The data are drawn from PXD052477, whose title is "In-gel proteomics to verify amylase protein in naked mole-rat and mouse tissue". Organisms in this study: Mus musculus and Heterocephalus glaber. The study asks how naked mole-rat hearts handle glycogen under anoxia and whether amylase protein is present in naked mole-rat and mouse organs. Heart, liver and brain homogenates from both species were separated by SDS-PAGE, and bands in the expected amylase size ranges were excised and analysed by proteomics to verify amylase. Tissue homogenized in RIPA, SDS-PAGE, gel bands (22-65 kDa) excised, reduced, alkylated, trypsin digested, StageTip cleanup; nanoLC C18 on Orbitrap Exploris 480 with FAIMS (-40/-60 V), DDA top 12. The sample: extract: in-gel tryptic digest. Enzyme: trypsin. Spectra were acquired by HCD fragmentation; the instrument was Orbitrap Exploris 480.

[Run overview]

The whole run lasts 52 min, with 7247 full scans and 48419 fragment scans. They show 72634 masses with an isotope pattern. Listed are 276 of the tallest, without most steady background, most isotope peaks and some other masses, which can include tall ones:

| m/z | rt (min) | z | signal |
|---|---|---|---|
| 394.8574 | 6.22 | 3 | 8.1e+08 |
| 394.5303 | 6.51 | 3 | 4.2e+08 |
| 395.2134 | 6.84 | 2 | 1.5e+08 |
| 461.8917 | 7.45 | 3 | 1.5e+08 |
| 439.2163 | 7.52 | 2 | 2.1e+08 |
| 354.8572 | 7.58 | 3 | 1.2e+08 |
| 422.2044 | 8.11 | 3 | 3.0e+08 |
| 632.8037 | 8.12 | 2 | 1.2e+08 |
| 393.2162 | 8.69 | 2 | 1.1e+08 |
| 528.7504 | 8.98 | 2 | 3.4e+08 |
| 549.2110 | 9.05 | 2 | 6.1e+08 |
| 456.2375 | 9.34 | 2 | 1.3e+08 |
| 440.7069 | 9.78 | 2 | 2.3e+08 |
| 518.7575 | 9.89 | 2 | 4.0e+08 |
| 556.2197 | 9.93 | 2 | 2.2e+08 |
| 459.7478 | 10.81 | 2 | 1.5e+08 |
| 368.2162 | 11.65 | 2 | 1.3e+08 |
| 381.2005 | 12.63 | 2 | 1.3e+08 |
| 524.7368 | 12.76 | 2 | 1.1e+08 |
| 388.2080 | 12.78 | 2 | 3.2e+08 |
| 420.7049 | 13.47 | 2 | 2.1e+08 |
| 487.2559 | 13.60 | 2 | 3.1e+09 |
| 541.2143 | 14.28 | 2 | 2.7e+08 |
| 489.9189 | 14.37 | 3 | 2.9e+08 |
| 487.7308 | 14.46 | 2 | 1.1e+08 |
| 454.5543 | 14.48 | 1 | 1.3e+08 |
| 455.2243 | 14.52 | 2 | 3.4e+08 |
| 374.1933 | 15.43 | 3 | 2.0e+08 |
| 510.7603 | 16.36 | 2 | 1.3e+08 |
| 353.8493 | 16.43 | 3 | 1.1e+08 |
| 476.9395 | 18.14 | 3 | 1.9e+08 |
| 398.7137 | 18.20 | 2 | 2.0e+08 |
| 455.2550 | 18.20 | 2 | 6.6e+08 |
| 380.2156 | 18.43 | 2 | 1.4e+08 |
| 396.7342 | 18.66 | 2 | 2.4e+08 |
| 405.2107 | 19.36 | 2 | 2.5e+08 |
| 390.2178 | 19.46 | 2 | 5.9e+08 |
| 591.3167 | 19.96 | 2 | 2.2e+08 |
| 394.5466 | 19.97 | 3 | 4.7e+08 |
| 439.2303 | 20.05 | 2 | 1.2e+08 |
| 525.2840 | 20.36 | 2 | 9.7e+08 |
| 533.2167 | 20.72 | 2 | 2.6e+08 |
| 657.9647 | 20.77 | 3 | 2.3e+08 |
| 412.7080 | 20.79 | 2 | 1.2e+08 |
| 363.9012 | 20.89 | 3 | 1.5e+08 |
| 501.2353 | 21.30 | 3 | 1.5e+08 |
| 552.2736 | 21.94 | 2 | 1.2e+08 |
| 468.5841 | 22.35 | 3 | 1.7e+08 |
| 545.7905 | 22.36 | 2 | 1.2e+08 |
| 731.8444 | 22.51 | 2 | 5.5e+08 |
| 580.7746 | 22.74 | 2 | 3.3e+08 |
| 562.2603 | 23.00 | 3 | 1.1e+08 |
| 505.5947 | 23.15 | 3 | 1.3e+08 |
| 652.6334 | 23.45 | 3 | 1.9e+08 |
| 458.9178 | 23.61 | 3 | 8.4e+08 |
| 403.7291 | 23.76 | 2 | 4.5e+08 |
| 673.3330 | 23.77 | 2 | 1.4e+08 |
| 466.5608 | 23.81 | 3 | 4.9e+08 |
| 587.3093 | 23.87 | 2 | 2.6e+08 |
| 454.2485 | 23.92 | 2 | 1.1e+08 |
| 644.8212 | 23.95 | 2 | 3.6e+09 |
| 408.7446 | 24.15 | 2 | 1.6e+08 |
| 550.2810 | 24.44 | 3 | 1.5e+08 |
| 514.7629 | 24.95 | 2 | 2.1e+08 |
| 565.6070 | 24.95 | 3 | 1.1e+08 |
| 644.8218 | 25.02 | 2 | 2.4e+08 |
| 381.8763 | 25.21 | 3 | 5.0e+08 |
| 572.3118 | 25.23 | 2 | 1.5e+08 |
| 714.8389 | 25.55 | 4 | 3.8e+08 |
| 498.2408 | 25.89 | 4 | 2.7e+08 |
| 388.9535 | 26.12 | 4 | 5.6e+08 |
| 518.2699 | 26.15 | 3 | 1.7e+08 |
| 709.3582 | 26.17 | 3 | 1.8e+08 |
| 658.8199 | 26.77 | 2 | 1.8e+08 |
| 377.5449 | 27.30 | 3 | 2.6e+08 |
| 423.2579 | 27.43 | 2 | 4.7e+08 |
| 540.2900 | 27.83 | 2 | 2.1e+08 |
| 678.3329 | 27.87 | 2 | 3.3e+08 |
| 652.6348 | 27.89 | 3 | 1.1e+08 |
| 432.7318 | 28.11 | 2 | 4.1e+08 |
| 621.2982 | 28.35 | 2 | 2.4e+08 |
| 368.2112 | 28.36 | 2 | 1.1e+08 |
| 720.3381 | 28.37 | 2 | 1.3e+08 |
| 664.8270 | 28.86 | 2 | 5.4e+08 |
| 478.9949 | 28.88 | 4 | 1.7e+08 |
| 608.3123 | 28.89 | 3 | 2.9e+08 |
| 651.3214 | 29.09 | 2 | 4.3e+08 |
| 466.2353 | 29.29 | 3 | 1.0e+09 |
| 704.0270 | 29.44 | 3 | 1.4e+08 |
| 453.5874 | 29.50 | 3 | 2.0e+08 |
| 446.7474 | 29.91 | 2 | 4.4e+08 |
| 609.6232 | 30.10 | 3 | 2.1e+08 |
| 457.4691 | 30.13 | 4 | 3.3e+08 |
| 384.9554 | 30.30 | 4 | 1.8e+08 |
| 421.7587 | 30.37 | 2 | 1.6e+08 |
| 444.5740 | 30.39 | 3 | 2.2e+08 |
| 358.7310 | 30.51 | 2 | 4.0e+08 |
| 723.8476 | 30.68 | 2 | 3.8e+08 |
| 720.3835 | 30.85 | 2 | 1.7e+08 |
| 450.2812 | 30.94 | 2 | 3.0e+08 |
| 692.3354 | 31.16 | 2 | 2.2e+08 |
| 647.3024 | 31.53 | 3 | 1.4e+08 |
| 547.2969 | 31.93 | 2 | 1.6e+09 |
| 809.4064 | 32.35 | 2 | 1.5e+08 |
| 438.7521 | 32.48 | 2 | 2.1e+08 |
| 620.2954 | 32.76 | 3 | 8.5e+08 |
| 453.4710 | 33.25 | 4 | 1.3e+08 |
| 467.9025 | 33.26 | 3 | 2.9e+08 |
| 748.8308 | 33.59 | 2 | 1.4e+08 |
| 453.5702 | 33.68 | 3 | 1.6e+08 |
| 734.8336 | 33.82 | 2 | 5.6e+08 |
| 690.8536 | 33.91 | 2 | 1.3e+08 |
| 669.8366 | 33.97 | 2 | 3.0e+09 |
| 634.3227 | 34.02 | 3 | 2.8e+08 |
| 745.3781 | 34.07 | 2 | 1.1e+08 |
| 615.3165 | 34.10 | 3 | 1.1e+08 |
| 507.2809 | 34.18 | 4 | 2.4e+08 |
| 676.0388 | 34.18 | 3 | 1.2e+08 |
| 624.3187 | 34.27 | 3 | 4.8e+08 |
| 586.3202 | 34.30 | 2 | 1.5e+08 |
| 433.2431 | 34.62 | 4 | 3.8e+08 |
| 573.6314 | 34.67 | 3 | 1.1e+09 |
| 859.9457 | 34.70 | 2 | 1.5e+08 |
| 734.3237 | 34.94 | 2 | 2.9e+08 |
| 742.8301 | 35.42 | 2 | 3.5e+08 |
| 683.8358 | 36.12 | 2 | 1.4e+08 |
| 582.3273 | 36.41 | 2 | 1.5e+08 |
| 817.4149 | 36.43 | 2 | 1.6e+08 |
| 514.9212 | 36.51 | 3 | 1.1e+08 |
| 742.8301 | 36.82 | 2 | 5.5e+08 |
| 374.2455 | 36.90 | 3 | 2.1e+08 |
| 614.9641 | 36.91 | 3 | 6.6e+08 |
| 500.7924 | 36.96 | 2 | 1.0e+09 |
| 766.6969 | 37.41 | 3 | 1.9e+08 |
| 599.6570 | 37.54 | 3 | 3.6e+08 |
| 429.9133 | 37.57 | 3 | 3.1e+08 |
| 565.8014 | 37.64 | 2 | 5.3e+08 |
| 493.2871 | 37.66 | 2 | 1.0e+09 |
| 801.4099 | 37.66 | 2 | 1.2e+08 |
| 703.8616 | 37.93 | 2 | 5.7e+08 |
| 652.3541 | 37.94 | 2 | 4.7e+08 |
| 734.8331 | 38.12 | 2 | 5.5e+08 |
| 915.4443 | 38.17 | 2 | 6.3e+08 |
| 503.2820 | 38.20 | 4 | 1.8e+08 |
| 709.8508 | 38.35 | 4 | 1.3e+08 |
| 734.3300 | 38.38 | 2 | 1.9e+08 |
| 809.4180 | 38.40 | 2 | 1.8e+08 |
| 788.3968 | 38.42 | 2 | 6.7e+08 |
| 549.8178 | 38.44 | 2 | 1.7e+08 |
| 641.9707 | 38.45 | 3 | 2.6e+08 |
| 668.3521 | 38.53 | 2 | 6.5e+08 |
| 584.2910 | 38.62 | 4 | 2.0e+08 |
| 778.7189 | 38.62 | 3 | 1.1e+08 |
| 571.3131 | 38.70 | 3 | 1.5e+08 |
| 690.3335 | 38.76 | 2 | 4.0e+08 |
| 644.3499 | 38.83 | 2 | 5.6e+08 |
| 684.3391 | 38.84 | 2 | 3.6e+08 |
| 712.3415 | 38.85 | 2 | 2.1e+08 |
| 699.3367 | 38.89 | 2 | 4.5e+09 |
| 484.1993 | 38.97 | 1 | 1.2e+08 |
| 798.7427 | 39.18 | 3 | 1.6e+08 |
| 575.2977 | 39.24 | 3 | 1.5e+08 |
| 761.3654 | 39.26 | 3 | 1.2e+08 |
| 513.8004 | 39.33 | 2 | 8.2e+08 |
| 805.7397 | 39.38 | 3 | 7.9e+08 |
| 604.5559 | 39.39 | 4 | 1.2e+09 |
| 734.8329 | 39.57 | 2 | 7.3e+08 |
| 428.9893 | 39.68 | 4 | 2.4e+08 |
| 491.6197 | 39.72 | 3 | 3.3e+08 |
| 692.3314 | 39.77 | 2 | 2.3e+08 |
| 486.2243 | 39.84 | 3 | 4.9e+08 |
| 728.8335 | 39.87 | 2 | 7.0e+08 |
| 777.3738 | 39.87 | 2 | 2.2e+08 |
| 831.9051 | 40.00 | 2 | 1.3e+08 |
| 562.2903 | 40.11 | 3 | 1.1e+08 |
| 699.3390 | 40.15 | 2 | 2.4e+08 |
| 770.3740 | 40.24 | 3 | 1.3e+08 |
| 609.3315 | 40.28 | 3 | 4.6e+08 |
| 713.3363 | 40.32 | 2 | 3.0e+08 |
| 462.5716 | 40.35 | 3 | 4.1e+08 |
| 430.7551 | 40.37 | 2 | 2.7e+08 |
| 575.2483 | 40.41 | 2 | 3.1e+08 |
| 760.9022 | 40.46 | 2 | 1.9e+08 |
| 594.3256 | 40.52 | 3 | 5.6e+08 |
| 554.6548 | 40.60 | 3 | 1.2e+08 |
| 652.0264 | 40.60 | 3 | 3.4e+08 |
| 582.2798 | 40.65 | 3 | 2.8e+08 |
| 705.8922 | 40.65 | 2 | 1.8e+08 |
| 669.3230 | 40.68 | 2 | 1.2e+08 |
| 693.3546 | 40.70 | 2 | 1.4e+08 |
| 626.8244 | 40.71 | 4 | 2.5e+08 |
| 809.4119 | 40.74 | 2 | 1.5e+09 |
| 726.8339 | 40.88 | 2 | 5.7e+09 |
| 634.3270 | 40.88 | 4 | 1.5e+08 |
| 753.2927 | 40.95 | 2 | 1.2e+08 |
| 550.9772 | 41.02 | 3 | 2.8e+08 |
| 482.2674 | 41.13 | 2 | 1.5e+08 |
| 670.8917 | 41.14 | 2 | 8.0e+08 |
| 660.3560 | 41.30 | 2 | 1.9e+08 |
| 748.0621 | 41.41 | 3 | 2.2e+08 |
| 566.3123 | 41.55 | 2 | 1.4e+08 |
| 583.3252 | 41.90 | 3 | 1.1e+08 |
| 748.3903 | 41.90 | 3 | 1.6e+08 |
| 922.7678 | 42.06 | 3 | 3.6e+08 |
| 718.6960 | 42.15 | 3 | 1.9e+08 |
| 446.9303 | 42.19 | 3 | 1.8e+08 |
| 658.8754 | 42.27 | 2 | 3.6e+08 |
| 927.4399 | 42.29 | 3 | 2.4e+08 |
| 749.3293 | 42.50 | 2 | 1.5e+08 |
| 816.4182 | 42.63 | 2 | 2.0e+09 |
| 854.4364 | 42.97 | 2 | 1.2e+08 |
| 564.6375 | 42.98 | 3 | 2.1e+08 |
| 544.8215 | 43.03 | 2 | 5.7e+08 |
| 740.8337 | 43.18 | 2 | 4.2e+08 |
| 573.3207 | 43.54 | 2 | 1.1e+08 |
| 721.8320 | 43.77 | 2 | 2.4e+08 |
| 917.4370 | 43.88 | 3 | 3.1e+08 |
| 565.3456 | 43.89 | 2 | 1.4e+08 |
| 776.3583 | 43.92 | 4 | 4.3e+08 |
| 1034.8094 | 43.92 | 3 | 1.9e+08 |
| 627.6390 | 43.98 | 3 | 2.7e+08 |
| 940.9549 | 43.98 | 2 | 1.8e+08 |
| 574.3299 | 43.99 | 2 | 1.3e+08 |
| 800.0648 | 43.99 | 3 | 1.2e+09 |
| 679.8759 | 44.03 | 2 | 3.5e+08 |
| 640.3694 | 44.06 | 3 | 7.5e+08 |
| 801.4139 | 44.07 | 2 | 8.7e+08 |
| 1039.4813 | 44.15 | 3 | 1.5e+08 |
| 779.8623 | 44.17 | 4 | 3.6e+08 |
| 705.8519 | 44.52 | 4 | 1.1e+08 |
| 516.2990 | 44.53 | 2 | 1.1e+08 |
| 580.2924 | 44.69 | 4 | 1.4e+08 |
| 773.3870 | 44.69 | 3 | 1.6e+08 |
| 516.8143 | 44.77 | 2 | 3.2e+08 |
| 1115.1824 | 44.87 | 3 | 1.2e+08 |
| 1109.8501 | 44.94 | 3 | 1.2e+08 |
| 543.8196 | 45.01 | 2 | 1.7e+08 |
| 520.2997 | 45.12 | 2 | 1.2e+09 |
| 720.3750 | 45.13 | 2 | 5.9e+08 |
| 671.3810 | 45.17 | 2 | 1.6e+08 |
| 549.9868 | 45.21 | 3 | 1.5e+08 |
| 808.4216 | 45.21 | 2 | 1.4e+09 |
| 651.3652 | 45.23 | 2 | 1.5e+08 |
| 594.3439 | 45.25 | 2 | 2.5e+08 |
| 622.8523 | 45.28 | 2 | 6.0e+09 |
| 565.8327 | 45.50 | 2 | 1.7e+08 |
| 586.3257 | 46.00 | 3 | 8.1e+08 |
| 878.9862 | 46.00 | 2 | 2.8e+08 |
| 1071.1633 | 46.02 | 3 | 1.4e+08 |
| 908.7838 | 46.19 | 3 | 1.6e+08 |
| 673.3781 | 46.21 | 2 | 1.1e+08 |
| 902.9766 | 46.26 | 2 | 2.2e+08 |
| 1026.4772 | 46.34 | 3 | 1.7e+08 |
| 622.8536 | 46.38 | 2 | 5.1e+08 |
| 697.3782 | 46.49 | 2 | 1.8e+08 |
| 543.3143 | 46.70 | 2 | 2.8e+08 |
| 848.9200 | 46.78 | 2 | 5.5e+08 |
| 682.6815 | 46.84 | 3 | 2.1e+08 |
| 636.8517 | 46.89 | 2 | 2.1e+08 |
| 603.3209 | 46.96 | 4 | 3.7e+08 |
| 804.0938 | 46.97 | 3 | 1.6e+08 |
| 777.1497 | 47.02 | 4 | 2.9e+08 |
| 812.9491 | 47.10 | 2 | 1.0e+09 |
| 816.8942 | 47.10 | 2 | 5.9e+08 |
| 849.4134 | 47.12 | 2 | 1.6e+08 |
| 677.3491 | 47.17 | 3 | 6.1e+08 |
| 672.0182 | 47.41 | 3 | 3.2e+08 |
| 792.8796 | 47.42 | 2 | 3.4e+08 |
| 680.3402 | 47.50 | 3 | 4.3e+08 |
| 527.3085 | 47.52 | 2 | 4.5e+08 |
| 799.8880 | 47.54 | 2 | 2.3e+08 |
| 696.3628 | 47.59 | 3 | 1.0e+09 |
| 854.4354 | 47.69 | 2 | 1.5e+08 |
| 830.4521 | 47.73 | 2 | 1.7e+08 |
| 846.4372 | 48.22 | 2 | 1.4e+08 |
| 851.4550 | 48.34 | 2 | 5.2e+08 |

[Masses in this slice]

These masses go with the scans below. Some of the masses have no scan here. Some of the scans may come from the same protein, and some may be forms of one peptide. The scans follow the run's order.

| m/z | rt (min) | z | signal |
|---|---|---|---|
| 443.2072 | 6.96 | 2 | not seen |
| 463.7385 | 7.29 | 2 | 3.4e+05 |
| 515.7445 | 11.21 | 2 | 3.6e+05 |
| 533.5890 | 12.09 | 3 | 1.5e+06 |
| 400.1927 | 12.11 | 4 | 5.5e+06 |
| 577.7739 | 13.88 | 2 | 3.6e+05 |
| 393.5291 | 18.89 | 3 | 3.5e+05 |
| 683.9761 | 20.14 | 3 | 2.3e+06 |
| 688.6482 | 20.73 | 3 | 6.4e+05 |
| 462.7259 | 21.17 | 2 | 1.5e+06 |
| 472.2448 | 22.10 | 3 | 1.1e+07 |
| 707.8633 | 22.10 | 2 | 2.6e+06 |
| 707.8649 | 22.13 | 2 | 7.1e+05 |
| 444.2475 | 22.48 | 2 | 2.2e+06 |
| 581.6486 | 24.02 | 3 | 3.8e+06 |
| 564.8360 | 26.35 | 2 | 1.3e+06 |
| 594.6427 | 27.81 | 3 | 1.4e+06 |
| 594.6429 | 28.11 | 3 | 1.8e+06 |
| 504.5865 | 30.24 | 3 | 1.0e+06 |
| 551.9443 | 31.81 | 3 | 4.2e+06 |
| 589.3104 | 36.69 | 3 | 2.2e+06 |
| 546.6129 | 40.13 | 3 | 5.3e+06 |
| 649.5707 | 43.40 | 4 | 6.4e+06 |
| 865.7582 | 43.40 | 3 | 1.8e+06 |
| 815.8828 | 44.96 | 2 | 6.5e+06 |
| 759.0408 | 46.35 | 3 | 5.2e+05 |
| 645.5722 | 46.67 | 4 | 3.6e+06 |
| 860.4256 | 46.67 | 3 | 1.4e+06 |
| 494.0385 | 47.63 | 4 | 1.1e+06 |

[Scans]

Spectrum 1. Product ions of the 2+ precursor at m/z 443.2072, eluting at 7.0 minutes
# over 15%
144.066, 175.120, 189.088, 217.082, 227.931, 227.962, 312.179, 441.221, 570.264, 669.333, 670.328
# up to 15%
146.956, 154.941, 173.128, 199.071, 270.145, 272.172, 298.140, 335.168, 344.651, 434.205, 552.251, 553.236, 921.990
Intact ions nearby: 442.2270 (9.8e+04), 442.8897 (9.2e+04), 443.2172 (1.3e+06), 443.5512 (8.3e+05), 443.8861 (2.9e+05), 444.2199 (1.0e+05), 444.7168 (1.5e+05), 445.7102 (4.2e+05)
Fragment assignments: 175.120 -> y_1; 189.088 -> a_2; 199.071 -> b_2-H2O; 217.082 -> b_2; 298.140 -> b_3-H2O; 312.179 -> y_2; 335.168 -> y_5(2+); 434.205 -> parent-H2O(2+); 441.221 -> y_3; 552.251 -> y_4-H2O; 553.236 -> y_4-NH3; 570.264 -> y_4; 669.333 -> y_5
Possible sequences:
* DTVEEHR	0.99
From: Tryptophan--tRNA ligase, cytoplasmic (Wars1, P32921, Mus musculus)

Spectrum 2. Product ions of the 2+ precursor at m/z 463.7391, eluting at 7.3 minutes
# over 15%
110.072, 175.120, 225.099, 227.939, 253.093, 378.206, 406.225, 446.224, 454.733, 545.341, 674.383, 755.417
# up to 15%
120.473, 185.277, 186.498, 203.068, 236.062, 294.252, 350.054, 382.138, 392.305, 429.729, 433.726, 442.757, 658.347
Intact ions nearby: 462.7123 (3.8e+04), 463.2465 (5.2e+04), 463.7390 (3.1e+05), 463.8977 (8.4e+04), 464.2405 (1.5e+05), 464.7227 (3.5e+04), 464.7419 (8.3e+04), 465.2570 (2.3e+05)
Fragment assignments: no ion series assigned
Possible sequences: no confident match

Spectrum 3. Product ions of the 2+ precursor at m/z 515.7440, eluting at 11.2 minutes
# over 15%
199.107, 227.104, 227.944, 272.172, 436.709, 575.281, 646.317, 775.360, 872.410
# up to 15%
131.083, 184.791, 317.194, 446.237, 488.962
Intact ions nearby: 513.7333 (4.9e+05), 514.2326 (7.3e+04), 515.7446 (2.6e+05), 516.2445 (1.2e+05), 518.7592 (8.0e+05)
Fragment assignments: 131.083 -> a_2; 199.107 -> internal-PE-CO; 227.104 -> internal-PE; 317.194 -> y_3; 436.709 -> y_8(2+); 446.237 -> y_4; 575.281 -> y_5; 646.317 -> y_6; 775.360 -> y_7; 872.410 -> y_8
Possible sequences:
* ASPEAEEAAR	0.99
From: Sprouty-related, EVH1 domain-containing protein 3 (Spred3, Q6P6N5, Mus musculus)

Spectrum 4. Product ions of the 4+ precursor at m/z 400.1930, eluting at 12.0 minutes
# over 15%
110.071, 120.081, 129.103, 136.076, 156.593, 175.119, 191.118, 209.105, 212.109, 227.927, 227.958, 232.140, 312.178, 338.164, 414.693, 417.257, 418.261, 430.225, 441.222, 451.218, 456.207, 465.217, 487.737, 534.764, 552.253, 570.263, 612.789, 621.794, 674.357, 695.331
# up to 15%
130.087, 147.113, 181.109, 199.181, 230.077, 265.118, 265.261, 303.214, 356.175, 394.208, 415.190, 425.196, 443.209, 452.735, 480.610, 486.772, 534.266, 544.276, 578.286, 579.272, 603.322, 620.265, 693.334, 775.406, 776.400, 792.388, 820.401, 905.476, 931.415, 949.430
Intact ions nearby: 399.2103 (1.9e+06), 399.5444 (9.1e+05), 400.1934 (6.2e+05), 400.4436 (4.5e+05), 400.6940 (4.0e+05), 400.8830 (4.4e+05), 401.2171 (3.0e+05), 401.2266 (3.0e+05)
Compared with scan 1, this peptide measures about 712.34 Da heavier. Shared peaks include that scan's y_1, y_2, y_3 and y_4.
Fragment assignments: 110.071 -> imm. H; 120.081 -> imm. F; 156.593 -> y_2(2+); 175.119 -> y_1; 181.109 -> a_2; 209.105 -> b_2; 212.109 -> y_3-H2O(2+); 312.178 -> y_2; 338.164 -> b_3-H2O; 356.175 -> b_3; 414.693 -> b_8(2+); 425.196 -> b_4-H2O; 441.222 -> y_3; 443.209 -> b_4; 456.207 -> b_9-H2O(2+); 465.217 -> b_9(2+); 552.253 -> y_4-H2O; 570.263 -> y_4; 578.286 -> y_10(2+); 579.272 -> b_11(2+); 612.789 -> y_11-H2O(2+); 621.794 -> y_11(2+); 695.331 -> y_12(2+)
Possible sequences:
* HAFSGGRDTVEEHR	0.99
From: Tryptophan--tRNA ligase, cytoplasmic (Wars1, P32921, Mus musculus)

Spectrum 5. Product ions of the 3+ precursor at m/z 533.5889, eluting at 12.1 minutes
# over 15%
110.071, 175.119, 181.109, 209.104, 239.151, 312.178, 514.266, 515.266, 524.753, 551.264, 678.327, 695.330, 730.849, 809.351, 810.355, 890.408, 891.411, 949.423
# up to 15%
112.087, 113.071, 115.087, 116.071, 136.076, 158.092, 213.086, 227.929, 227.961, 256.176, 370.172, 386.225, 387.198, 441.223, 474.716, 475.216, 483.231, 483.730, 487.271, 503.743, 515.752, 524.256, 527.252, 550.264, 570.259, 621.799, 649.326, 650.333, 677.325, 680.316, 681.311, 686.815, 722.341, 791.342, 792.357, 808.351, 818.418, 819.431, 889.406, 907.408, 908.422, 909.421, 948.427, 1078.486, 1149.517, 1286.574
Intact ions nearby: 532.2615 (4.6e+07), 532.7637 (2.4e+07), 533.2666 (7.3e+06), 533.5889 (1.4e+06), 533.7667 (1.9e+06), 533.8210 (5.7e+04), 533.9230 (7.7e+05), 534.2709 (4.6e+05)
Fragment assignments: 110.071 -> imm. H; 112.087 -> imm. R-NH3; 158.092 -> y_1-NH3; 175.119 -> y_1; 181.109 -> a_2; 209.104 -> b_2; 312.178 -> y_2; 441.223 -> y_3; 527.252 -> parent-H2O(3+); 570.259 -> y_4; 621.799 -> y_11(2+); 686.815 -> y_12-NH3(2+); 695.330 -> y_12(2+); 722.341 -> y_13-NH3(2+); 730.849 -> y_13(2+); 1286.574 -> b_12
Possible sequences:
* HAFSGGRDTVEEHR with an M+1 precursor	0.99
From: Tryptophan--tRNA ligase, cytoplasmic (Wars1, P32921, Mus musculus)

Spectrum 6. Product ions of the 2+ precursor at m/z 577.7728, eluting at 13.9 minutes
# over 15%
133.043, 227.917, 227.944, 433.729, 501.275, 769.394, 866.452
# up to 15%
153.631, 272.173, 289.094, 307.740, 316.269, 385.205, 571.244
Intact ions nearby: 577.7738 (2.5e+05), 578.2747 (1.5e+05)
Fragment assignments: 133.043 -> imm. C(cam); 289.094 -> b_3; 385.205 -> y_8(2+); 433.729 -> y_9(2+); 501.275 -> y_5; 769.394 -> y_8; 866.452 -> y_9
Possible sequences:
* AGC[+57.0215]PPGNPTAGR	0.90
From: Tryptophan--tRNA ligase, cytoplasmic (Wars1, P32921, Mus musculus)

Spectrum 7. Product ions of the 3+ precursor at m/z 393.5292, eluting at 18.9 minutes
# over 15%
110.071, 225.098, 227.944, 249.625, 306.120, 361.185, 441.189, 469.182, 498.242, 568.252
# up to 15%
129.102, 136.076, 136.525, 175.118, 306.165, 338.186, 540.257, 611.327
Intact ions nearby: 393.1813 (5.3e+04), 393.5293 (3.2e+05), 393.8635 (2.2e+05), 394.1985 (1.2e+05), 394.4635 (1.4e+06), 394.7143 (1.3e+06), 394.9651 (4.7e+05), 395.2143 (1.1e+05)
Fragment assignments: 110.071 -> imm. H; 136.076 -> imm. Y; 175.118 -> y_1; 249.625 -> y_4(2+); 306.120 -> b_3; 306.165 -> y_5(2+); 361.185 -> y_3; 441.189 -> a_4; 469.182 -> b_4; 498.242 -> y_4; 540.257 -> a_5; 568.252 -> b_5; 611.327 -> y_5
Possible sequences:
* [-17.0265]-QGHYVIHGER	0.99
From: Sprouty-related, EVH1 domain-containing protein 3 (Spred3, Q6P6N5, Mus musculus)

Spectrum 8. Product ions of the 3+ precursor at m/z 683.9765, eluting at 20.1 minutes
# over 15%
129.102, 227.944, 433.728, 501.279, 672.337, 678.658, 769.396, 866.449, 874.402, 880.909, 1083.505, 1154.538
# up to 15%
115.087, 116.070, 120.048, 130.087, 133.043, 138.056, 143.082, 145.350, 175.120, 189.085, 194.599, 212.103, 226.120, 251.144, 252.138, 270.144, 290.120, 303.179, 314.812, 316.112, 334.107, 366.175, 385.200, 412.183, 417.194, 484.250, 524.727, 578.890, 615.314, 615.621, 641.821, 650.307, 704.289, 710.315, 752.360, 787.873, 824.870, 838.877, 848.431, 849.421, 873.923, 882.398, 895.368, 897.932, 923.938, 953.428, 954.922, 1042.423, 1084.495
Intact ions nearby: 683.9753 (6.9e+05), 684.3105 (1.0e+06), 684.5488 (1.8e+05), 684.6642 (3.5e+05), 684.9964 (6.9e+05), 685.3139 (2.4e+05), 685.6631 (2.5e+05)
Relative to scan 6, the neutral mass is about 895.38 Da heavier. Shared peaks include that scan's y_5, y_8, y_8(2+), y_9 and y_9(2+).
Fragment assignments: 115.087 -> a_2; 133.043 -> imm. C(cam); 143.082 -> b_2; 175.120 -> y_1; 212.103 -> internal-NP; 226.120 -> b_3-CH4SO; 251.144 -> y_5(2+); 270.144 -> internal-PTA; 290.120 -> b_3; 303.179 -> y_3; 316.112 -> internal-GEE; 334.107 -> internal-M[+15.9949]GE; 366.175 -> internal-PPGN; 385.200 -> y_8(2+); 412.183 -> b_5-CH4SO; 417.194 -> internal-KAGC[+57.0215]; 433.728 -> y_9(2+); 484.250 -> y_5-NH3; 501.279 -> y_5; 615.314 -> y_6; 641.821 -> y_13(2+); 672.337 -> y_7; 704.289 -> b_7-CH4SO; 752.360 -> y_8-NH3; 769.396 -> y_8; 787.873 -> y_15(2+); 848.431 -> y_9-H2O; 849.421 -> y_9-NH3; 866.449 -> y_9; 880.909 -> y_17(2+); 1083.505 -> y_11; 1154.538 -> y_12
Possible sequences:
* AAM[+15.9949]GEEYKAGC[+57.0215]PPGNPTAGR	0.99
From: Tryptophan--tRNA ligase, cytoplasmic (Wars1, P32921, Mus musculus)

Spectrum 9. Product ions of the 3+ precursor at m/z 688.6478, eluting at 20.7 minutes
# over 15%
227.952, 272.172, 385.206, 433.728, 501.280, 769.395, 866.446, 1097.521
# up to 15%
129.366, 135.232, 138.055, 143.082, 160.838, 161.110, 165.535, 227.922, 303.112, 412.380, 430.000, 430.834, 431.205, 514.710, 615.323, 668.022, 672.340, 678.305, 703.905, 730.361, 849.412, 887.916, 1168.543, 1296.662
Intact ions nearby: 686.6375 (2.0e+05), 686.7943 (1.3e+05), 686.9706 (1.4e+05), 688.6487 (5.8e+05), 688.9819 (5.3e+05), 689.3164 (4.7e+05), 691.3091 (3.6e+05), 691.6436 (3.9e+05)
Relative to scan 8, this peptide measures about 14.01 Da heavier. Shared peaks include scan 8's b_2, y_5, y_6, y_7, y_8, y_8(2+), y_9 and y_9(2+). Shifted by that mass, divided by the ion's charge: that scan's y_11 to 1097.521, y_12 to 1168.543, y_17(2+) to 887.916.
Fragment assignments: 143.082 -> b_2; 303.112 -> internal-AGC[+71.0371]; 385.206 -> y_8(2+); 433.728 -> y_9(2+); 501.280 -> y_5; 615.323 -> y_6; 672.340 -> y_7; 730.361 -> y_14(2+); 769.395 -> y_8; 849.412 -> y_9-NH3; 866.446 -> y_9; 887.916 -> y_17(2+); 1097.521 -> y_11; 1168.543 -> y_12; 1296.662 -> y_13
Possible sequences:
* AAM[+15.9949]GEEYKAGC[+71.0371]PPGNPTAGR	0.75
From: Tryptophan--tRNA ligase, cytoplasmic (Wars1, P32921, Mus musculus), if the peptide is right

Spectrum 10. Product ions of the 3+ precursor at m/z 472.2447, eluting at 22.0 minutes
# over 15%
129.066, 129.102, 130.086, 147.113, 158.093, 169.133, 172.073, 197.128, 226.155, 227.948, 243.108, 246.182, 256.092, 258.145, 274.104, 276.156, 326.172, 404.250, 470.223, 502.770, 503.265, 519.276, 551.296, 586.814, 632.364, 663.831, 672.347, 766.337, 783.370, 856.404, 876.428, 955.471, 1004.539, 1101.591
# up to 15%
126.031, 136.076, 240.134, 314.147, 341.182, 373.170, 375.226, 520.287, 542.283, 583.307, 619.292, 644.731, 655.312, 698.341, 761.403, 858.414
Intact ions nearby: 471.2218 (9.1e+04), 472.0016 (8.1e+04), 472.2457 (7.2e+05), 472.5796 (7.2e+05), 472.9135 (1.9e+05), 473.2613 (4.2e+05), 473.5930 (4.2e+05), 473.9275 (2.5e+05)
Fragment assignments: 129.066 -> b_2; 129.102 -> y_1-H2O; 130.086 -> y_1-NH3; 147.113 -> y_1; 172.073 -> internal-GN; 226.155 -> internal-PK; 240.134 -> internal-SAV-H2O; 243.108 -> b_3; 246.182 -> y_2; 256.092 -> internal-DSA-H2O; 258.145 -> internal-SAV; 274.104 -> internal-DSA; 314.147 -> b_4; 341.182 -> internal-PKD; 404.250 -> y_4; 470.223 -> internal-PKDE; 502.770 -> y_9(2+); 519.276 -> y_5; 542.283 -> y_10-H2O(2+); 551.296 -> y_10(2+); 583.307 -> internal-PKDEI; 586.814 -> y_11(2+); 632.364 -> y_6; 663.831 -> y_13-NH3(2+); 672.347 -> y_13(2+); 698.341 -> internal-PKDEID; 761.403 -> y_7; 766.337 -> b_8-NH3; 783.370 -> b_8; 858.414 -> y_8-H2O; 876.428 -> y_8; 1004.539 -> y_9; 1101.591 -> y_10
Possible sequences:
* AGNAPKDEIDSAVK	0.99
From: Tryptophan--tRNA ligase, cytoplasmic (Wars1, P32921, Mus musculus)

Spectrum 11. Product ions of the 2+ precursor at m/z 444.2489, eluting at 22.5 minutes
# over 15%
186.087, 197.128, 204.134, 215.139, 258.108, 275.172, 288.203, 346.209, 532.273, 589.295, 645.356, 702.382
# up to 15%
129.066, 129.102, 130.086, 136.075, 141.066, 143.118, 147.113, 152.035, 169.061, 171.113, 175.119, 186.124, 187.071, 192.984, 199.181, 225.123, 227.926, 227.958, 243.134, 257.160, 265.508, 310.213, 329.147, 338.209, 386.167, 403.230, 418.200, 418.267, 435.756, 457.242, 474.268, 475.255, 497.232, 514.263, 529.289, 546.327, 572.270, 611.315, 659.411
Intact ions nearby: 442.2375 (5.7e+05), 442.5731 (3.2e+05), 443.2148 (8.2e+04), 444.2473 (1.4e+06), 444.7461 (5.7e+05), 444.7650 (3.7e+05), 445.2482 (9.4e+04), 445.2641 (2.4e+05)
Fragment assignments: 129.066 -> internal-AG; 129.102 -> y_1-H2O; 130.086 -> y_1-NH3; 143.118 -> internal-IG-CO; 147.113 -> y_1; 169.061 -> internal-GE-H2O; 171.113 -> internal-IG; 186.124 -> y_2-H2O; 187.071 -> internal-GE; 204.134 -> y_2; 215.139 -> a_2; 225.123 -> b_2-H2O; 243.134 -> b_2; 257.160 -> y_3-H2O; 258.108 -> internal-GEA; 275.172 -> y_3; 329.147 -> internal-GEAA; 338.209 -> b_3-H2O; 346.209 -> y_4; 457.242 -> y_5-H2O; 475.255 -> y_5; 514.263 -> y_6-H2O; 532.273 -> y_6; 645.356 -> y_7
Possible sequences:
* ELIGEAAGK	0.90
From: Argininosuccinate lyase (Asl, Q91YI0, Mus musculus)

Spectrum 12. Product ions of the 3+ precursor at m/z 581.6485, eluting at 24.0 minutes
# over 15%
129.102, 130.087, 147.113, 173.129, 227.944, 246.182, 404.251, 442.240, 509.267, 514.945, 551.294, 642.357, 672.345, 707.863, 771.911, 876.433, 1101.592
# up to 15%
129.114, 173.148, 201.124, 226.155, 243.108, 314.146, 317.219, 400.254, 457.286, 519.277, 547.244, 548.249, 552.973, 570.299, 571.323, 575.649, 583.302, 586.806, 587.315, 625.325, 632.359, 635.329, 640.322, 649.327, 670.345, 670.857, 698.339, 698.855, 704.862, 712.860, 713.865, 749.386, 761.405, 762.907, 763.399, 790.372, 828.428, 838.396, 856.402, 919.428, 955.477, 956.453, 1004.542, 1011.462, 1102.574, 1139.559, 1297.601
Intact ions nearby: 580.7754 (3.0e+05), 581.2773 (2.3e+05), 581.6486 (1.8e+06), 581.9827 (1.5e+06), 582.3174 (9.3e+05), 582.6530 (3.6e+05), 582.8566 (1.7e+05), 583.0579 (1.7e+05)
Compared with scan 10, this peptide measures about 328.21 Da heavier. Shared peaks include scan 10's y_4, y_5, y_6, y_7, y_8, y_10, y_10(2+) and y_13(2+). Moved by the same mass: scan 10's b_3 to 571.323 (b_6 here), b_4 to 642.357 (b_7 here).
Fragment assignments: 129.102 -> y_1-H2O; 130.087 -> y_1-NH3; 147.113 -> y_1; 173.129 -> a_2; 201.124 -> b_2; 226.155 -> internal-PK; 243.108 -> internal-AGN; 246.182 -> y_2; 314.146 -> internal-AGNA; 317.219 -> y_3; 400.254 -> b_4; 404.251 -> y_4; 514.945 -> y_15(3+); 519.277 -> y_5; 551.294 -> y_10(2+); 571.323 -> b_6; 575.649 -> parent-H2O(3+); 625.325 -> b_7-NH3; 632.359 -> y_6; 642.357 -> b_7; 670.345 -> b_13(2+); 672.345 -> y_13(2+); 698.339 -> internal-PKDEID; 698.855 -> y_14-H2O(2+); 704.862 -> b_14-H2O(2+); 707.863 -> y_14(2+); 713.865 -> b_14(2+); 749.386 -> b_15(2+); 761.405 -> y_7; 762.907 -> y_15-H2O(2+); 763.399 -> y_15-NH3(2+); 771.911 -> y_15(2+); 876.433 -> y_8; 1101.592 -> y_10
Possible sequences:
* SLKAGNAPKDEIDSAVK	0.99
From: Tryptophan--tRNA ligase, cytoplasmic (Wars1, P32921, Mus musculus)

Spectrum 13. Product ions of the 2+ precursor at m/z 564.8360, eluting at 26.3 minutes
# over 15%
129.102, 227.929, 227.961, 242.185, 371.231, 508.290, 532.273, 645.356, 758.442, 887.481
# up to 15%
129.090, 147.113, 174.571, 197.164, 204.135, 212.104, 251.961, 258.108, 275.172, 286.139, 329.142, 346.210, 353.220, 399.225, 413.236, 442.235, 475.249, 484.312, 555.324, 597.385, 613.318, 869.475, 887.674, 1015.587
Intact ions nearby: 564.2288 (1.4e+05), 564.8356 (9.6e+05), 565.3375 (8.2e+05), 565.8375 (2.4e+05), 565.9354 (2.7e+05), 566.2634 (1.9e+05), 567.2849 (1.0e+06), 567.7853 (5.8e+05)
Against scan 11, the neutral mass is about 241.17 Da heavier. Recurring here: that scan's y_1, y_2, y_3, y_4, y_5, y_6 and y_7. Moved by the same mass: that scan's b_2 to 484.312 (b_4 here).
Fragment assignments: 129.102 -> y_1-H2O; 147.113 -> y_1; 204.135 -> y_2; 242.185 -> b_2; 258.108 -> internal-GEA; 275.172 -> y_3; 346.210 -> y_4; 353.220 -> b_3-H2O; 371.231 -> b_3; 475.249 -> y_5; 484.312 -> b_4; 508.290 -> y_10(2+); 532.273 -> y_6; 597.385 -> b_5; 645.356 -> y_7; 758.442 -> y_8; 869.475 -> y_9-H2O; 887.481 -> y_9; 1015.587 -> y_10
Possible sequences:
* LKELIGEAAGK	0.99
From: Argininosuccinate lyase (Asl, Q91YI0, Mus musculus)

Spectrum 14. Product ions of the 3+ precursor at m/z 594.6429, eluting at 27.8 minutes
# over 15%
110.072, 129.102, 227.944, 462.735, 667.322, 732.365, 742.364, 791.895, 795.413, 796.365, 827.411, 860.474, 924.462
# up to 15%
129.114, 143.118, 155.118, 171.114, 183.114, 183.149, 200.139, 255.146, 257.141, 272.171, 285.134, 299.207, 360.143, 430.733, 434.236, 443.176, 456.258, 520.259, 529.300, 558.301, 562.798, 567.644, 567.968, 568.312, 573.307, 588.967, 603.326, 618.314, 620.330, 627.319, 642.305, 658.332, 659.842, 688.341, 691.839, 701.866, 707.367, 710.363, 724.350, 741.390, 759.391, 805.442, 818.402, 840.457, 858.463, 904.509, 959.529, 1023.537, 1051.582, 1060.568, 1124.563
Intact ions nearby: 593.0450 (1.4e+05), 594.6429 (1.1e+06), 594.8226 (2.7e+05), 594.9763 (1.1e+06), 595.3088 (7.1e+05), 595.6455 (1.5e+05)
Fragment assignments: 129.114 -> imm. R; 143.118 -> internal-AV-CO; 171.114 -> internal-AV; 183.114 -> b_2-NH3; 200.139 -> b_2; 255.146 -> y_2-NH3; 272.171 -> y_2; 299.207 -> b_3; 360.143 -> internal-TEE; 430.733 -> y_7-CH4SO(2+); 456.258 -> y_4-CH4SO; 462.735 -> y_7(2+); 520.259 -> y_4; 529.300 -> b_5; 558.301 -> b_10(2+); 562.798 -> y_9(2+); 573.307 -> parent-CH4SO(3+); 588.967 -> parent-NH3(3+); 603.326 -> y_5-CH4SO; 618.314 -> y_10-H2O(2+); 627.319 -> y_10(2+); 658.332 -> b_6; 667.322 -> y_5; 691.839 -> y_11(2+); 710.363 -> y_12-CH4SO(2+); 732.365 -> y_6-CH4SO; 741.390 -> b_7-H2O; 742.364 -> y_12(2+); 759.391 -> b_7; 791.895 -> y_13(2+); 795.413 -> b_14-H2O(2+); 796.365 -> y_6; 818.402 -> y_14-H2O(2+); 827.411 -> y_14(2+); 840.457 -> b_8-H2O; 858.463 -> b_8; 924.462 -> y_7; 959.529 -> y_8-CH4SO; 1023.537 -> y_8; 1124.563 -> y_9
Possible sequences:
* KAVTEETVKEFM[+15.9949]TPR	0.99
From: Tryptophan--tRNA ligase, cytoplasmic (Wars1, P32921, Mus musculus)

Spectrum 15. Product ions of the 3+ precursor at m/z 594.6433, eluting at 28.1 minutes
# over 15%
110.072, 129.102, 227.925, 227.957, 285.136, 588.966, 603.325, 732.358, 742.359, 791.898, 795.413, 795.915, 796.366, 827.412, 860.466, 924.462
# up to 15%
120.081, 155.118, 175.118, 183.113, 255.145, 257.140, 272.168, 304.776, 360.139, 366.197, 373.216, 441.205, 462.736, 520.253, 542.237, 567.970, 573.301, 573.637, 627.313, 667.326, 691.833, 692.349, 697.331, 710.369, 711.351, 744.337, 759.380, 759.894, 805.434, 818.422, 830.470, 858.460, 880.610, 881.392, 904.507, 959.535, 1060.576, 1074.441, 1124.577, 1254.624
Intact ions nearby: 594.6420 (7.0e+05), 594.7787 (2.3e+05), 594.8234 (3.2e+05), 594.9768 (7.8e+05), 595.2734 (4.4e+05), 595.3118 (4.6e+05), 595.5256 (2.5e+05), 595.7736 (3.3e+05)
Same precursor as scan 14 and at about the same time. Shared peaks include that scan's y_7, y_7(2+), y_9, y_10(2+), y_11(2+), y_12(2+), y_13(2+) and y_14(2+).
Fragment assignments: 120.081 -> imm. F; 175.118 -> y_1; 183.113 -> b_2-NH3; 255.145 -> y_2-NH3; 272.168 -> y_2; 360.139 -> internal-TEE; 373.216 -> y_3; 462.736 -> y_7(2+); 520.253 -> y_4; 588.966 -> parent-NH3(3+); 603.325 -> y_5-CH4SO; 627.313 -> y_10(2+); 667.326 -> y_5; 691.833 -> y_11(2+); 742.359 -> y_12(2+); 759.380 -> b_7; 759.894 -> y_13-CH4SO(2+); 791.898 -> y_13(2+); 795.413 -> b_14-H2O(2+); 795.915 -> b_14-H2O(2+)+i; 796.366 -> y_6; 818.422 -> y_14-H2O(2+); 827.412 -> y_14(2+); 858.460 -> b_8; 860.466 -> y_7-CH4SO; 924.462 -> y_7; 959.535 -> y_8-CH4SO; 1060.576 -> y_9-CH4SO; 1124.577 -> y_9
Possible sequences:
* KAVTEETVKEFM[+15.9949]TPR	0.99
From: Tryptophan--tRNA ligase, cytoplasmic (Wars1, P32921, Mus musculus)

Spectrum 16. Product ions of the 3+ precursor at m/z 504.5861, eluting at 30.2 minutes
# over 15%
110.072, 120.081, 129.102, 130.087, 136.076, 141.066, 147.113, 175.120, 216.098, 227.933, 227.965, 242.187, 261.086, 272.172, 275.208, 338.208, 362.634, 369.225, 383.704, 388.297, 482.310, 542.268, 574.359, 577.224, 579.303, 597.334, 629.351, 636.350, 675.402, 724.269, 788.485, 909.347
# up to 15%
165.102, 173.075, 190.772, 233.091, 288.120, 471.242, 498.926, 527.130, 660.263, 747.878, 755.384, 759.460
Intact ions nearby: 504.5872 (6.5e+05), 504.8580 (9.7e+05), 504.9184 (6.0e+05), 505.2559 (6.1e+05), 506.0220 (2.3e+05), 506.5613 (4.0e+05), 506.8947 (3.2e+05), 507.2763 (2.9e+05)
Fragment assignments: 129.102 -> y_1-H2O; 130.087 -> y_1-NH3; 136.076 -> imm. Y; 147.113 -> y_1; 216.098 -> internal-SGA; 233.091 -> a_2; 261.086 -> b_2; 275.208 -> y_2; 288.120 -> internal-TGE; 338.208 -> y_6(2+); 388.297 -> y_3; 574.359 -> y_5; 577.224 -> b_6; 660.263 -> b_7-CH4SO; 675.402 -> y_6; 724.269 -> b_7; 788.485 -> y_7
Possible sequences:
* D[-18.0106]YTSGAM[+15.9949]LTGELKK	0.70
* DYT[-18.0106]SGAM[+15.9949]LTGELKK	0.10
* DYTS[-18.0106]GAM[+15.9949]LTGELKK	0.05
The doubt is over which residue is modified.
From: Tryptophan--tRNA ligase, cytoplasmic (Wars1, P32921, Mus musculus)

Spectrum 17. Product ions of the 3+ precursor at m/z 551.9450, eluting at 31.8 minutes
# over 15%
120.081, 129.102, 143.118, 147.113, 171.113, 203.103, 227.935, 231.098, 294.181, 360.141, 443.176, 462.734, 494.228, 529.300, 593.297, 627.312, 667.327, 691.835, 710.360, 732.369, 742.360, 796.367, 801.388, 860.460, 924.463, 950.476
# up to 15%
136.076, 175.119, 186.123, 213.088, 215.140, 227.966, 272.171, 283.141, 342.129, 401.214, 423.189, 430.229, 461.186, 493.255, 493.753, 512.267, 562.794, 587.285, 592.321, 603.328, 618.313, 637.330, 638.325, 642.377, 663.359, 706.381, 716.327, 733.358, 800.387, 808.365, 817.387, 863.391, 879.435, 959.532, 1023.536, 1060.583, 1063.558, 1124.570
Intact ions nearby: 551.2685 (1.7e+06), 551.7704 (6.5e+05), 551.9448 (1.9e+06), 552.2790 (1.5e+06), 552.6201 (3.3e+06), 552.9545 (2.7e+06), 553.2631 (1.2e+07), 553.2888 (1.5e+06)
Compared with scan 14, this peptide measures about 128.09 Da lighter. The peaks in common include that scan's y_6, y_7, y_7(2+), y_8, y_9, y_9(2+), y_10(2+) and y_12(2+). Moved by the same mass: that scan's b_3 to 171.113 (b_2 here).
Fragment assignments: 120.081 -> imm. F; 143.118 -> a_2; 171.113 -> b_2; 175.119 -> y_1; 272.171 -> y_2; 342.129 -> internal-TEE-H2O; 360.141 -> internal-TEE; 461.186 -> internal-TEET; 462.734 -> y_7(2+); 512.267 -> y_8(2+); 562.794 -> y_9(2+); 603.328 -> y_5-CH4SO; 618.313 -> y_10-H2O(2+); 627.312 -> y_10(2+); 667.327 -> y_5; 691.835 -> b_12(2+); 710.360 -> y_12-CH4SO(2+); 732.369 -> y_6-CH4SO; 733.358 -> y_12-H2O(2+); 742.360 -> y_12(2+); 796.367 -> y_6; 860.460 -> y_7-CH4SO; 924.463 -> y_7; 959.532 -> y_8-CH4SO; 1023.536 -> y_8; 1060.583 -> y_9-CH4SO; 1124.570 -> y_9
Possible sequences:
* AVTEETVKEFM[+15.9949]TPR	0.99
From: Tryptophan--tRNA ligase, cytoplasmic (Wars1, P32921, Mus musculus)
Likely interfering peptide: GLGHQVATDALVAM[+15.9949]EK/3 at m/z 552.62, with 147.113 -> y_1; 423.189 -> y_3; 493.255 -> b_5; 494.228 -> y_4; 592.321 -> b_6; 593.297 -> y_5; 663.359 -> b_7; 706.381 -> y_6; 879.435 -> b_9; 950.476 -> b_10; 1063.558 -> b_11

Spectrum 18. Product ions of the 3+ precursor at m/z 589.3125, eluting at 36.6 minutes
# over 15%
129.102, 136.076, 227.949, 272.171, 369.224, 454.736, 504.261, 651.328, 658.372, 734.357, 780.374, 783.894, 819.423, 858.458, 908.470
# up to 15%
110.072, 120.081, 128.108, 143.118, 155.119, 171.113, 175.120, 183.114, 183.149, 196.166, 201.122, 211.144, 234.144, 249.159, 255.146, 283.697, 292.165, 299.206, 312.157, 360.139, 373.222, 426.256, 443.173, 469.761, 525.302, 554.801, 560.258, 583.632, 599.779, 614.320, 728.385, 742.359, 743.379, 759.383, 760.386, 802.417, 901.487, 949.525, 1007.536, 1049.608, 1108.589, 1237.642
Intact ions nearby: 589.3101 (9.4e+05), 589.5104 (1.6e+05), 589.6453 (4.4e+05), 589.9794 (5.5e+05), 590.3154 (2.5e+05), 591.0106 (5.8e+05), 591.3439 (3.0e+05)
Compared with scan 14, this peptide measures about 15.99 Da lighter. Shared peaks include that scan's b_3, b_7, b_8 and y_2. Moved by the same mass, divided by the ion's charge: scan 14's y_4 to 504.261, y_5 to 651.328, y_6 to 780.374, y_7 to 908.470, y_7(2+) to 454.736.
Fragment assignments: 120.081 -> imm. F; 143.118 -> internal-AV-CO; 171.113 -> internal-AV; 175.120 -> y_1; 183.114 -> b_2-NH3; 201.122 -> internal-VT; 255.146 -> y_2-NH3; 272.171 -> y_2; 299.206 -> b_3; 360.139 -> internal-TEE; 373.222 -> y_3; 454.736 -> y_7(2+); 504.261 -> y_4; 554.801 -> y_9(2+); 583.632 -> parent-NH3(3+); 651.328 -> y_5; 734.357 -> y_12(2+); 742.359 -> b_7-NH3; 759.383 -> b_7; 780.374 -> y_6; 783.894 -> y_13(2+); 819.423 -> y_14(2+); 858.458 -> b_8; 908.470 -> y_7; 1007.536 -> y_8; 1108.589 -> y_9; 1237.642 -> y_10
Possible sequences:
* KAVTEETVKEFMTPR	0.99
From: Tryptophan--tRNA ligase, cytoplasmic (Wars1, P32921, Mus musculus)

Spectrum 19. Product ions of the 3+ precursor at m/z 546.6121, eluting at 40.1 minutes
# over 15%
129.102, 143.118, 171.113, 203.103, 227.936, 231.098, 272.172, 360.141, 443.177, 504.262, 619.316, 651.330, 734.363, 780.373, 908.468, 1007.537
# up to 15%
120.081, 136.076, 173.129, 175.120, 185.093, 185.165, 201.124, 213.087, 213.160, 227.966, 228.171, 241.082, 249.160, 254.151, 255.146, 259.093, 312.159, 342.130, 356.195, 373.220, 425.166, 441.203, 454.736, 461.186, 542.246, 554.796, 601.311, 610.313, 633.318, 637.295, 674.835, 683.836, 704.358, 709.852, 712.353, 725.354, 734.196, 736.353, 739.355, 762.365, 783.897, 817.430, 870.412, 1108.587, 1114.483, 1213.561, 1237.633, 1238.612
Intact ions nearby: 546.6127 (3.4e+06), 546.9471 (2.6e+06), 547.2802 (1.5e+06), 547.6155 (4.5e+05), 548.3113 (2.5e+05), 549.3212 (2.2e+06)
Against scan 17, this peptide measures about 16.00 Da lighter. The peaks in common include scan 17's b_2, y_1 and y_2. Shifted by that mass, divided by the ion's charge: that scan's b_12(2+) to 683.836, y_5 to 651.330, y_6 to 780.373, y_7 to 908.468, y_7(2+) to 454.736.
Fragment assignments: 120.081 -> imm. F; 143.118 -> a_2; 171.113 -> b_2; 173.129 -> internal-VT-CO; 175.120 -> y_1; 201.124 -> internal-VT; 203.103 -> internal-TE-CO; 213.087 -> internal-TE-H2O; 228.171 -> internal-VK; 231.098 -> internal-TE; 241.082 -> internal-EE-H2O; 254.151 -> b_3-H2O; 255.146 -> y_2-NH3; 259.093 -> internal-EE; 272.172 -> y_2; 342.130 -> internal-TEE-H2O; 356.195 -> y_3-NH3; 360.141 -> internal-TEE; 373.220 -> y_3; 454.736 -> y_7(2+); 461.186 -> internal-TEET; 504.262 -> y_4; 554.796 -> y_9(2+); 610.313 -> y_10-H2O(2+); 619.316 -> y_10(2+); 651.330 -> y_5; 683.836 -> b_12(2+); 712.353 -> b_7-H2O; 725.354 -> y_12-H2O(2+); 734.363 -> y_12(2+); 762.365 -> y_6-H2O; 780.373 -> y_6; 783.897 -> y_13(2+); 908.468 -> y_7; 1007.537 -> y_8; 1108.587 -> y_9; 1237.633 -> y_10
Possible sequences:
* AVTEETVKEFMTPR	0.99
From: Tryptophan--tRNA ligase, cytoplasmic (Wars1, P32921, Mus musculus)

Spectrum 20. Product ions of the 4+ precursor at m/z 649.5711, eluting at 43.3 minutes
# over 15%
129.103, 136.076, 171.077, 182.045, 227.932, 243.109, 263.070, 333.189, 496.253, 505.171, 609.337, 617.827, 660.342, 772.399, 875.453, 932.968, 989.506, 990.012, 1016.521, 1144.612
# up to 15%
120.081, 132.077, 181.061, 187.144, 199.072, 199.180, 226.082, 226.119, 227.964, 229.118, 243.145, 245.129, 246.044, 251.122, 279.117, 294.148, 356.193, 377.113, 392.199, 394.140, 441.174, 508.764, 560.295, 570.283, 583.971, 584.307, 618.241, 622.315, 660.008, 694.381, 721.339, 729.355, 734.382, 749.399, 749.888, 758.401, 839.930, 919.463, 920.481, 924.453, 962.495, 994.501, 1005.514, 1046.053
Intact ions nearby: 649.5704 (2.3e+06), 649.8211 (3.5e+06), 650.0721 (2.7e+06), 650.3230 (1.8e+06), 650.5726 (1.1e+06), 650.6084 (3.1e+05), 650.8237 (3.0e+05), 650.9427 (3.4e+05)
Fragment assignments: 120.081 -> imm. F; 136.076 -> imm. Y; 199.072 -> b_2-CH4SO; 229.118 -> internal-LD; 243.109 -> internal-NQ; 243.145 -> internal-NK; 245.129 -> internal-PF; 263.070 -> b_2; 333.189 -> y_3; 356.193 -> internal-NQI; 377.113 -> b_3; 441.174 -> b_4-CH4SO; 496.253 -> y_4; 505.171 -> b_4; 508.764 -> y_8(2+); 560.295 -> y_13(3+); 583.971 -> y_14(3+); 584.307 -> y_14(3+)+i; 609.337 -> y_5; 622.315 -> y_15(3+); 660.008 -> y_16(3+); 660.342 -> y_16(3+)+i; 749.399 -> y_12-H2O(2+); 749.888 -> y_12-NH3(2+); 758.401 -> y_12(2+); 772.399 -> y_6; 839.930 -> y_13(2+); 875.453 -> y_14(2+); 919.463 -> y_7; 924.453 -> y_15-NH3(2+); 932.968 -> y_15(2+); 989.506 -> y_16(2+); 990.012 -> y_16(2+)+i; 1016.521 -> y_8; 1046.053 -> y_17(2+); 1144.612 -> y_9
Possible sequences:
* DM[+15.9949]NQILDAYENKKPFYLYTGR	0.99
From: Tryptophan--tRNA ligase, cytoplasmic (Wars1, P32921, Mus musculus)

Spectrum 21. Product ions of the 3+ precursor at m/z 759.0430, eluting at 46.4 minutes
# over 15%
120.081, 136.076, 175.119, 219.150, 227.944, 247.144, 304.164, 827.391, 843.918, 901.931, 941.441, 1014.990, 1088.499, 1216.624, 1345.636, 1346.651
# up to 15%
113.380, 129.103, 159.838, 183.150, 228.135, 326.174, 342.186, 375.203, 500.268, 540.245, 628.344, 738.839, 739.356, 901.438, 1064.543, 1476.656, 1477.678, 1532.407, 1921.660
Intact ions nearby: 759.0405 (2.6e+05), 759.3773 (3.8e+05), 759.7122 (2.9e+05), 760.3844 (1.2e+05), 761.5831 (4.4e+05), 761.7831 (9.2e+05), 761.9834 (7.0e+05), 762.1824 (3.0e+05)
Fragment assignments: 120.081 -> imm. F; 136.076 -> imm. Y; 175.119 -> y_1; 219.150 -> a_2; 228.135 -> internal-VGA; 247.144 -> b_2; 304.164 -> b_3; 326.174 -> internal-DPI; 342.186 -> internal-PIM; 375.203 -> b_4; 540.245 -> y_4; 738.839 -> y_12(2+); 827.391 -> y_7; 843.918 -> y_14(2+); 901.438 -> y_15(2+); 941.441 -> y_8; 1014.990 -> y_18(2+); 1064.543 -> y_19(2+); 1088.499 -> y_9; 1345.636 -> y_11; 1346.651 -> y_11+i; 1476.656 -> y_12
Possible sequences:
* FVGAVDPIMEKFNSSISYDR	0.99
From: Argininosuccinate lyase (Asl, Q91YI0, Mus musculus)

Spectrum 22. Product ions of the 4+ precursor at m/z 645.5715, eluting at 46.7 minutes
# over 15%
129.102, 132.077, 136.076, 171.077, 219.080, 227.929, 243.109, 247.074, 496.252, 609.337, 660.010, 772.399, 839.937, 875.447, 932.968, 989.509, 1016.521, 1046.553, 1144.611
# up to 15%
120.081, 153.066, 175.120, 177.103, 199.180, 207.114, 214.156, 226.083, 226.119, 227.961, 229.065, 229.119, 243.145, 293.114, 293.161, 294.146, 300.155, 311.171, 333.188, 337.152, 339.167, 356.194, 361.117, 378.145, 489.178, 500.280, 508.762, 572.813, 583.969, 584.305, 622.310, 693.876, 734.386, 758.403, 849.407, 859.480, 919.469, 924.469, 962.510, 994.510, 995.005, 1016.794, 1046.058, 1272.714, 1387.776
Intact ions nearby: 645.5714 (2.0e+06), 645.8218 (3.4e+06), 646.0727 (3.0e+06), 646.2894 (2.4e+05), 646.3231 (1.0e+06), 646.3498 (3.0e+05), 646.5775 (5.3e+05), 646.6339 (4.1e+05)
Against scan 20, the neutral mass is about 16.00 Da lighter. Recurring here: that scan's y_13(2+), y_14(2+), y_14(3+), y_15(2+), y_15(3+), y_16(2+), y_16(3+) and y_17(2+). Moved by the same mass: scan 20's b_2 to 247.074, b_3 to 361.117, b_4 to 489.178.
Fragment assignments: 120.081 -> imm. F; 136.076 -> imm. Y; 175.120 -> y_1; 219.080 -> a_2; 229.065 -> b_2-H2O; 229.119 -> internal-LD; 243.109 -> internal-NQ; 243.145 -> internal-NK; 247.074 -> b_2; 293.114 -> internal-YE; 300.155 -> internal-LDA; 333.188 -> y_3; 356.194 -> internal-NQI; 361.117 -> b_3; 489.178 -> b_4; 496.252 -> y_4; 500.280 -> internal-ENKK; 508.762 -> y_8(2+); 572.813 -> y_9(2+); 583.969 -> y_14(3+); 584.305 -> y_14(3+)+i; 609.337 -> y_5; 622.310 -> y_15(3+); 660.010 -> y_16(3+); 693.876 -> y_11(2+); 758.403 -> y_12(2+); 772.399 -> y_6; 839.937 -> y_13(2+); 875.447 -> y_14(2+); 919.469 -> y_7; 932.968 -> y_15(2+); 989.509 -> y_16(2+); 1016.521 -> y_8; 1046.058 -> y_17(2+); 1046.553 -> y_17(2+)+i; 1144.611 -> y_9; 1272.714 -> y_10
Possible sequences:
* DMNQILDAYENKKPFYLYTGR	0.99
From: Tryptophan--tRNA ligase, cytoplasmic (Wars1, P32921, Mus musculus)

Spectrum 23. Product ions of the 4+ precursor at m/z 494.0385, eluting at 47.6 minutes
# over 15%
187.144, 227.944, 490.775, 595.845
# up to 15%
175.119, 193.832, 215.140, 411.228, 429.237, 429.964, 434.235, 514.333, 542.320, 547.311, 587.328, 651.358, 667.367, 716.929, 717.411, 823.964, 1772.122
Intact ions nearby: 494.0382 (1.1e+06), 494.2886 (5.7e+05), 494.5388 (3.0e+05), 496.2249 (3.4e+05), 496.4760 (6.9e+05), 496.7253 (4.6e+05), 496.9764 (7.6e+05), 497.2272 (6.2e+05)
Fragment assignments: 175.119 -> y_1; 187.144 -> a_2; 215.140 -> b_2; 434.235 -> y_7(2+); 490.775 -> y_8(2+); 542.320 -> b_5; 547.311 -> y_9(2+); 587.328 -> y_10-NH3(2+); 595.845 -> y_10(2+); 651.358 -> y_11-NH3(2+)
Possible sequences:
* TLIDVLQPLIAEHQARR	0.99
From: Tryptophan--tRNA ligase, cytoplasmic (Wars1, P32921, Mus musculus)

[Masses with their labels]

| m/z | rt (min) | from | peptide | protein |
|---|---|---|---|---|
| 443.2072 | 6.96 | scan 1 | DTVEEHR | Wars1 |
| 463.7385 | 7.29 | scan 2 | unknown | - |
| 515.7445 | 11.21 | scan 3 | ASPEAEEAAR | Spred3 |
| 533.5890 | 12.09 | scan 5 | HAFSGGRDTVEEHR with an M+1 precursor | Wars1 |
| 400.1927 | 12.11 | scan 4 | HAFSGGRDTVEEHR | Wars1 |
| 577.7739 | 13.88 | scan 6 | AGC[+57.0215]PPGNPTAGR | Wars1 |
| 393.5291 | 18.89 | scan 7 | [-17.0265]-QGHYVIHGER | Spred3 |
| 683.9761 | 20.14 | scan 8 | AAM[+15.9949]GEEYKAGC[+57.0215]PPGNPTAGR | Wars1 |
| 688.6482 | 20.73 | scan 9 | AAM[+15.9949]GEEYKAGC[+71.0371]PPGNPTAGR (uncertain) | Wars1, if the peptide is right |
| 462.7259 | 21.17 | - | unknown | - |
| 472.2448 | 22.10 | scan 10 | AGNAPKDEIDSAVK | Wars1 |
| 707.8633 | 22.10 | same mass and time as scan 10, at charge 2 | AGNAPKDEIDSAVK | Wars1 |
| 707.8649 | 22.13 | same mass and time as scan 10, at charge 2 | AGNAPKDEIDSAVK | Wars1 |
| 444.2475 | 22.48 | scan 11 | ELIGEAAGK | Asl |
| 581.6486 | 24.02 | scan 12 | SLKAGNAPKDEIDSAVK | Wars1 |
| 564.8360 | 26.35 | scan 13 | LKELIGEAAGK | Asl |
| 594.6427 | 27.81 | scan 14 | KAVTEETVKEFM[+15.9949]TPR | Wars1 |
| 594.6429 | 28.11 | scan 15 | KAVTEETVKEFM[+15.9949]TPR | Wars1 |
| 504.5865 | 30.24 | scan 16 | D[-18.0106]YTSGAM[+15.9949]LTGELKK (site uncertain) | Wars1 |
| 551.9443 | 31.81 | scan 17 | AVTEETVKEFM[+15.9949]TPR | Wars1 |
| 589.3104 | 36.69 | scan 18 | KAVTEETVKEFMTPR | Wars1 |
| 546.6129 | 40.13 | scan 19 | AVTEETVKEFMTPR | Wars1 |
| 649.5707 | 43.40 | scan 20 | DM[+15.9949]NQILDAYENKKPFYLYTGR | Wars1 |
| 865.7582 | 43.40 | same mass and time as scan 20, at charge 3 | DM[+15.9949]NQILDAYENKKPFYLYTGR | Wars1 |
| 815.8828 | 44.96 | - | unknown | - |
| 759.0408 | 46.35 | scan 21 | FVGAVDPIMEKFNSSISYDR | Asl |
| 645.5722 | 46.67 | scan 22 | DMNQILDAYENKKPFYLYTGR | Wars1 |
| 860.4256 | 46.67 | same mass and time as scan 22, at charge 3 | DMNQILDAYENKKPFYLYTGR | Wars1 |
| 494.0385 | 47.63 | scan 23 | TLIDVLQPLIAEHQARR | Wars1 |

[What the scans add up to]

- Scans 1, 4, 5, 6, 8, 10, 12, 14, 15, 16, 17, 18, 19, 20, 22 and 23: 11 peptides of Tryptophan--tRNA ligase, cytoplasmic (Wars1, P32921, Mus musculus). These scans cover residues 29-45, 56-75, 146-166, 379-392 and 423-468 of its 481 residues. Scan 9 may belong here too.
- Scans 3 and 7: 2 peptides of Sprouty-related, EVH1 domain-containing protein 3 (Spred3, Q6P6N5, Mus musculus). These scans cover residues 45-54 and 285-294 of its 408 residues.
- Scans 11, 13 and 21: 3 peptides of Argininosuccinate lyase (Asl, Q91YI0, Mus musculus). These scans cover residues 13-32 and 96-106 of its 464 residues.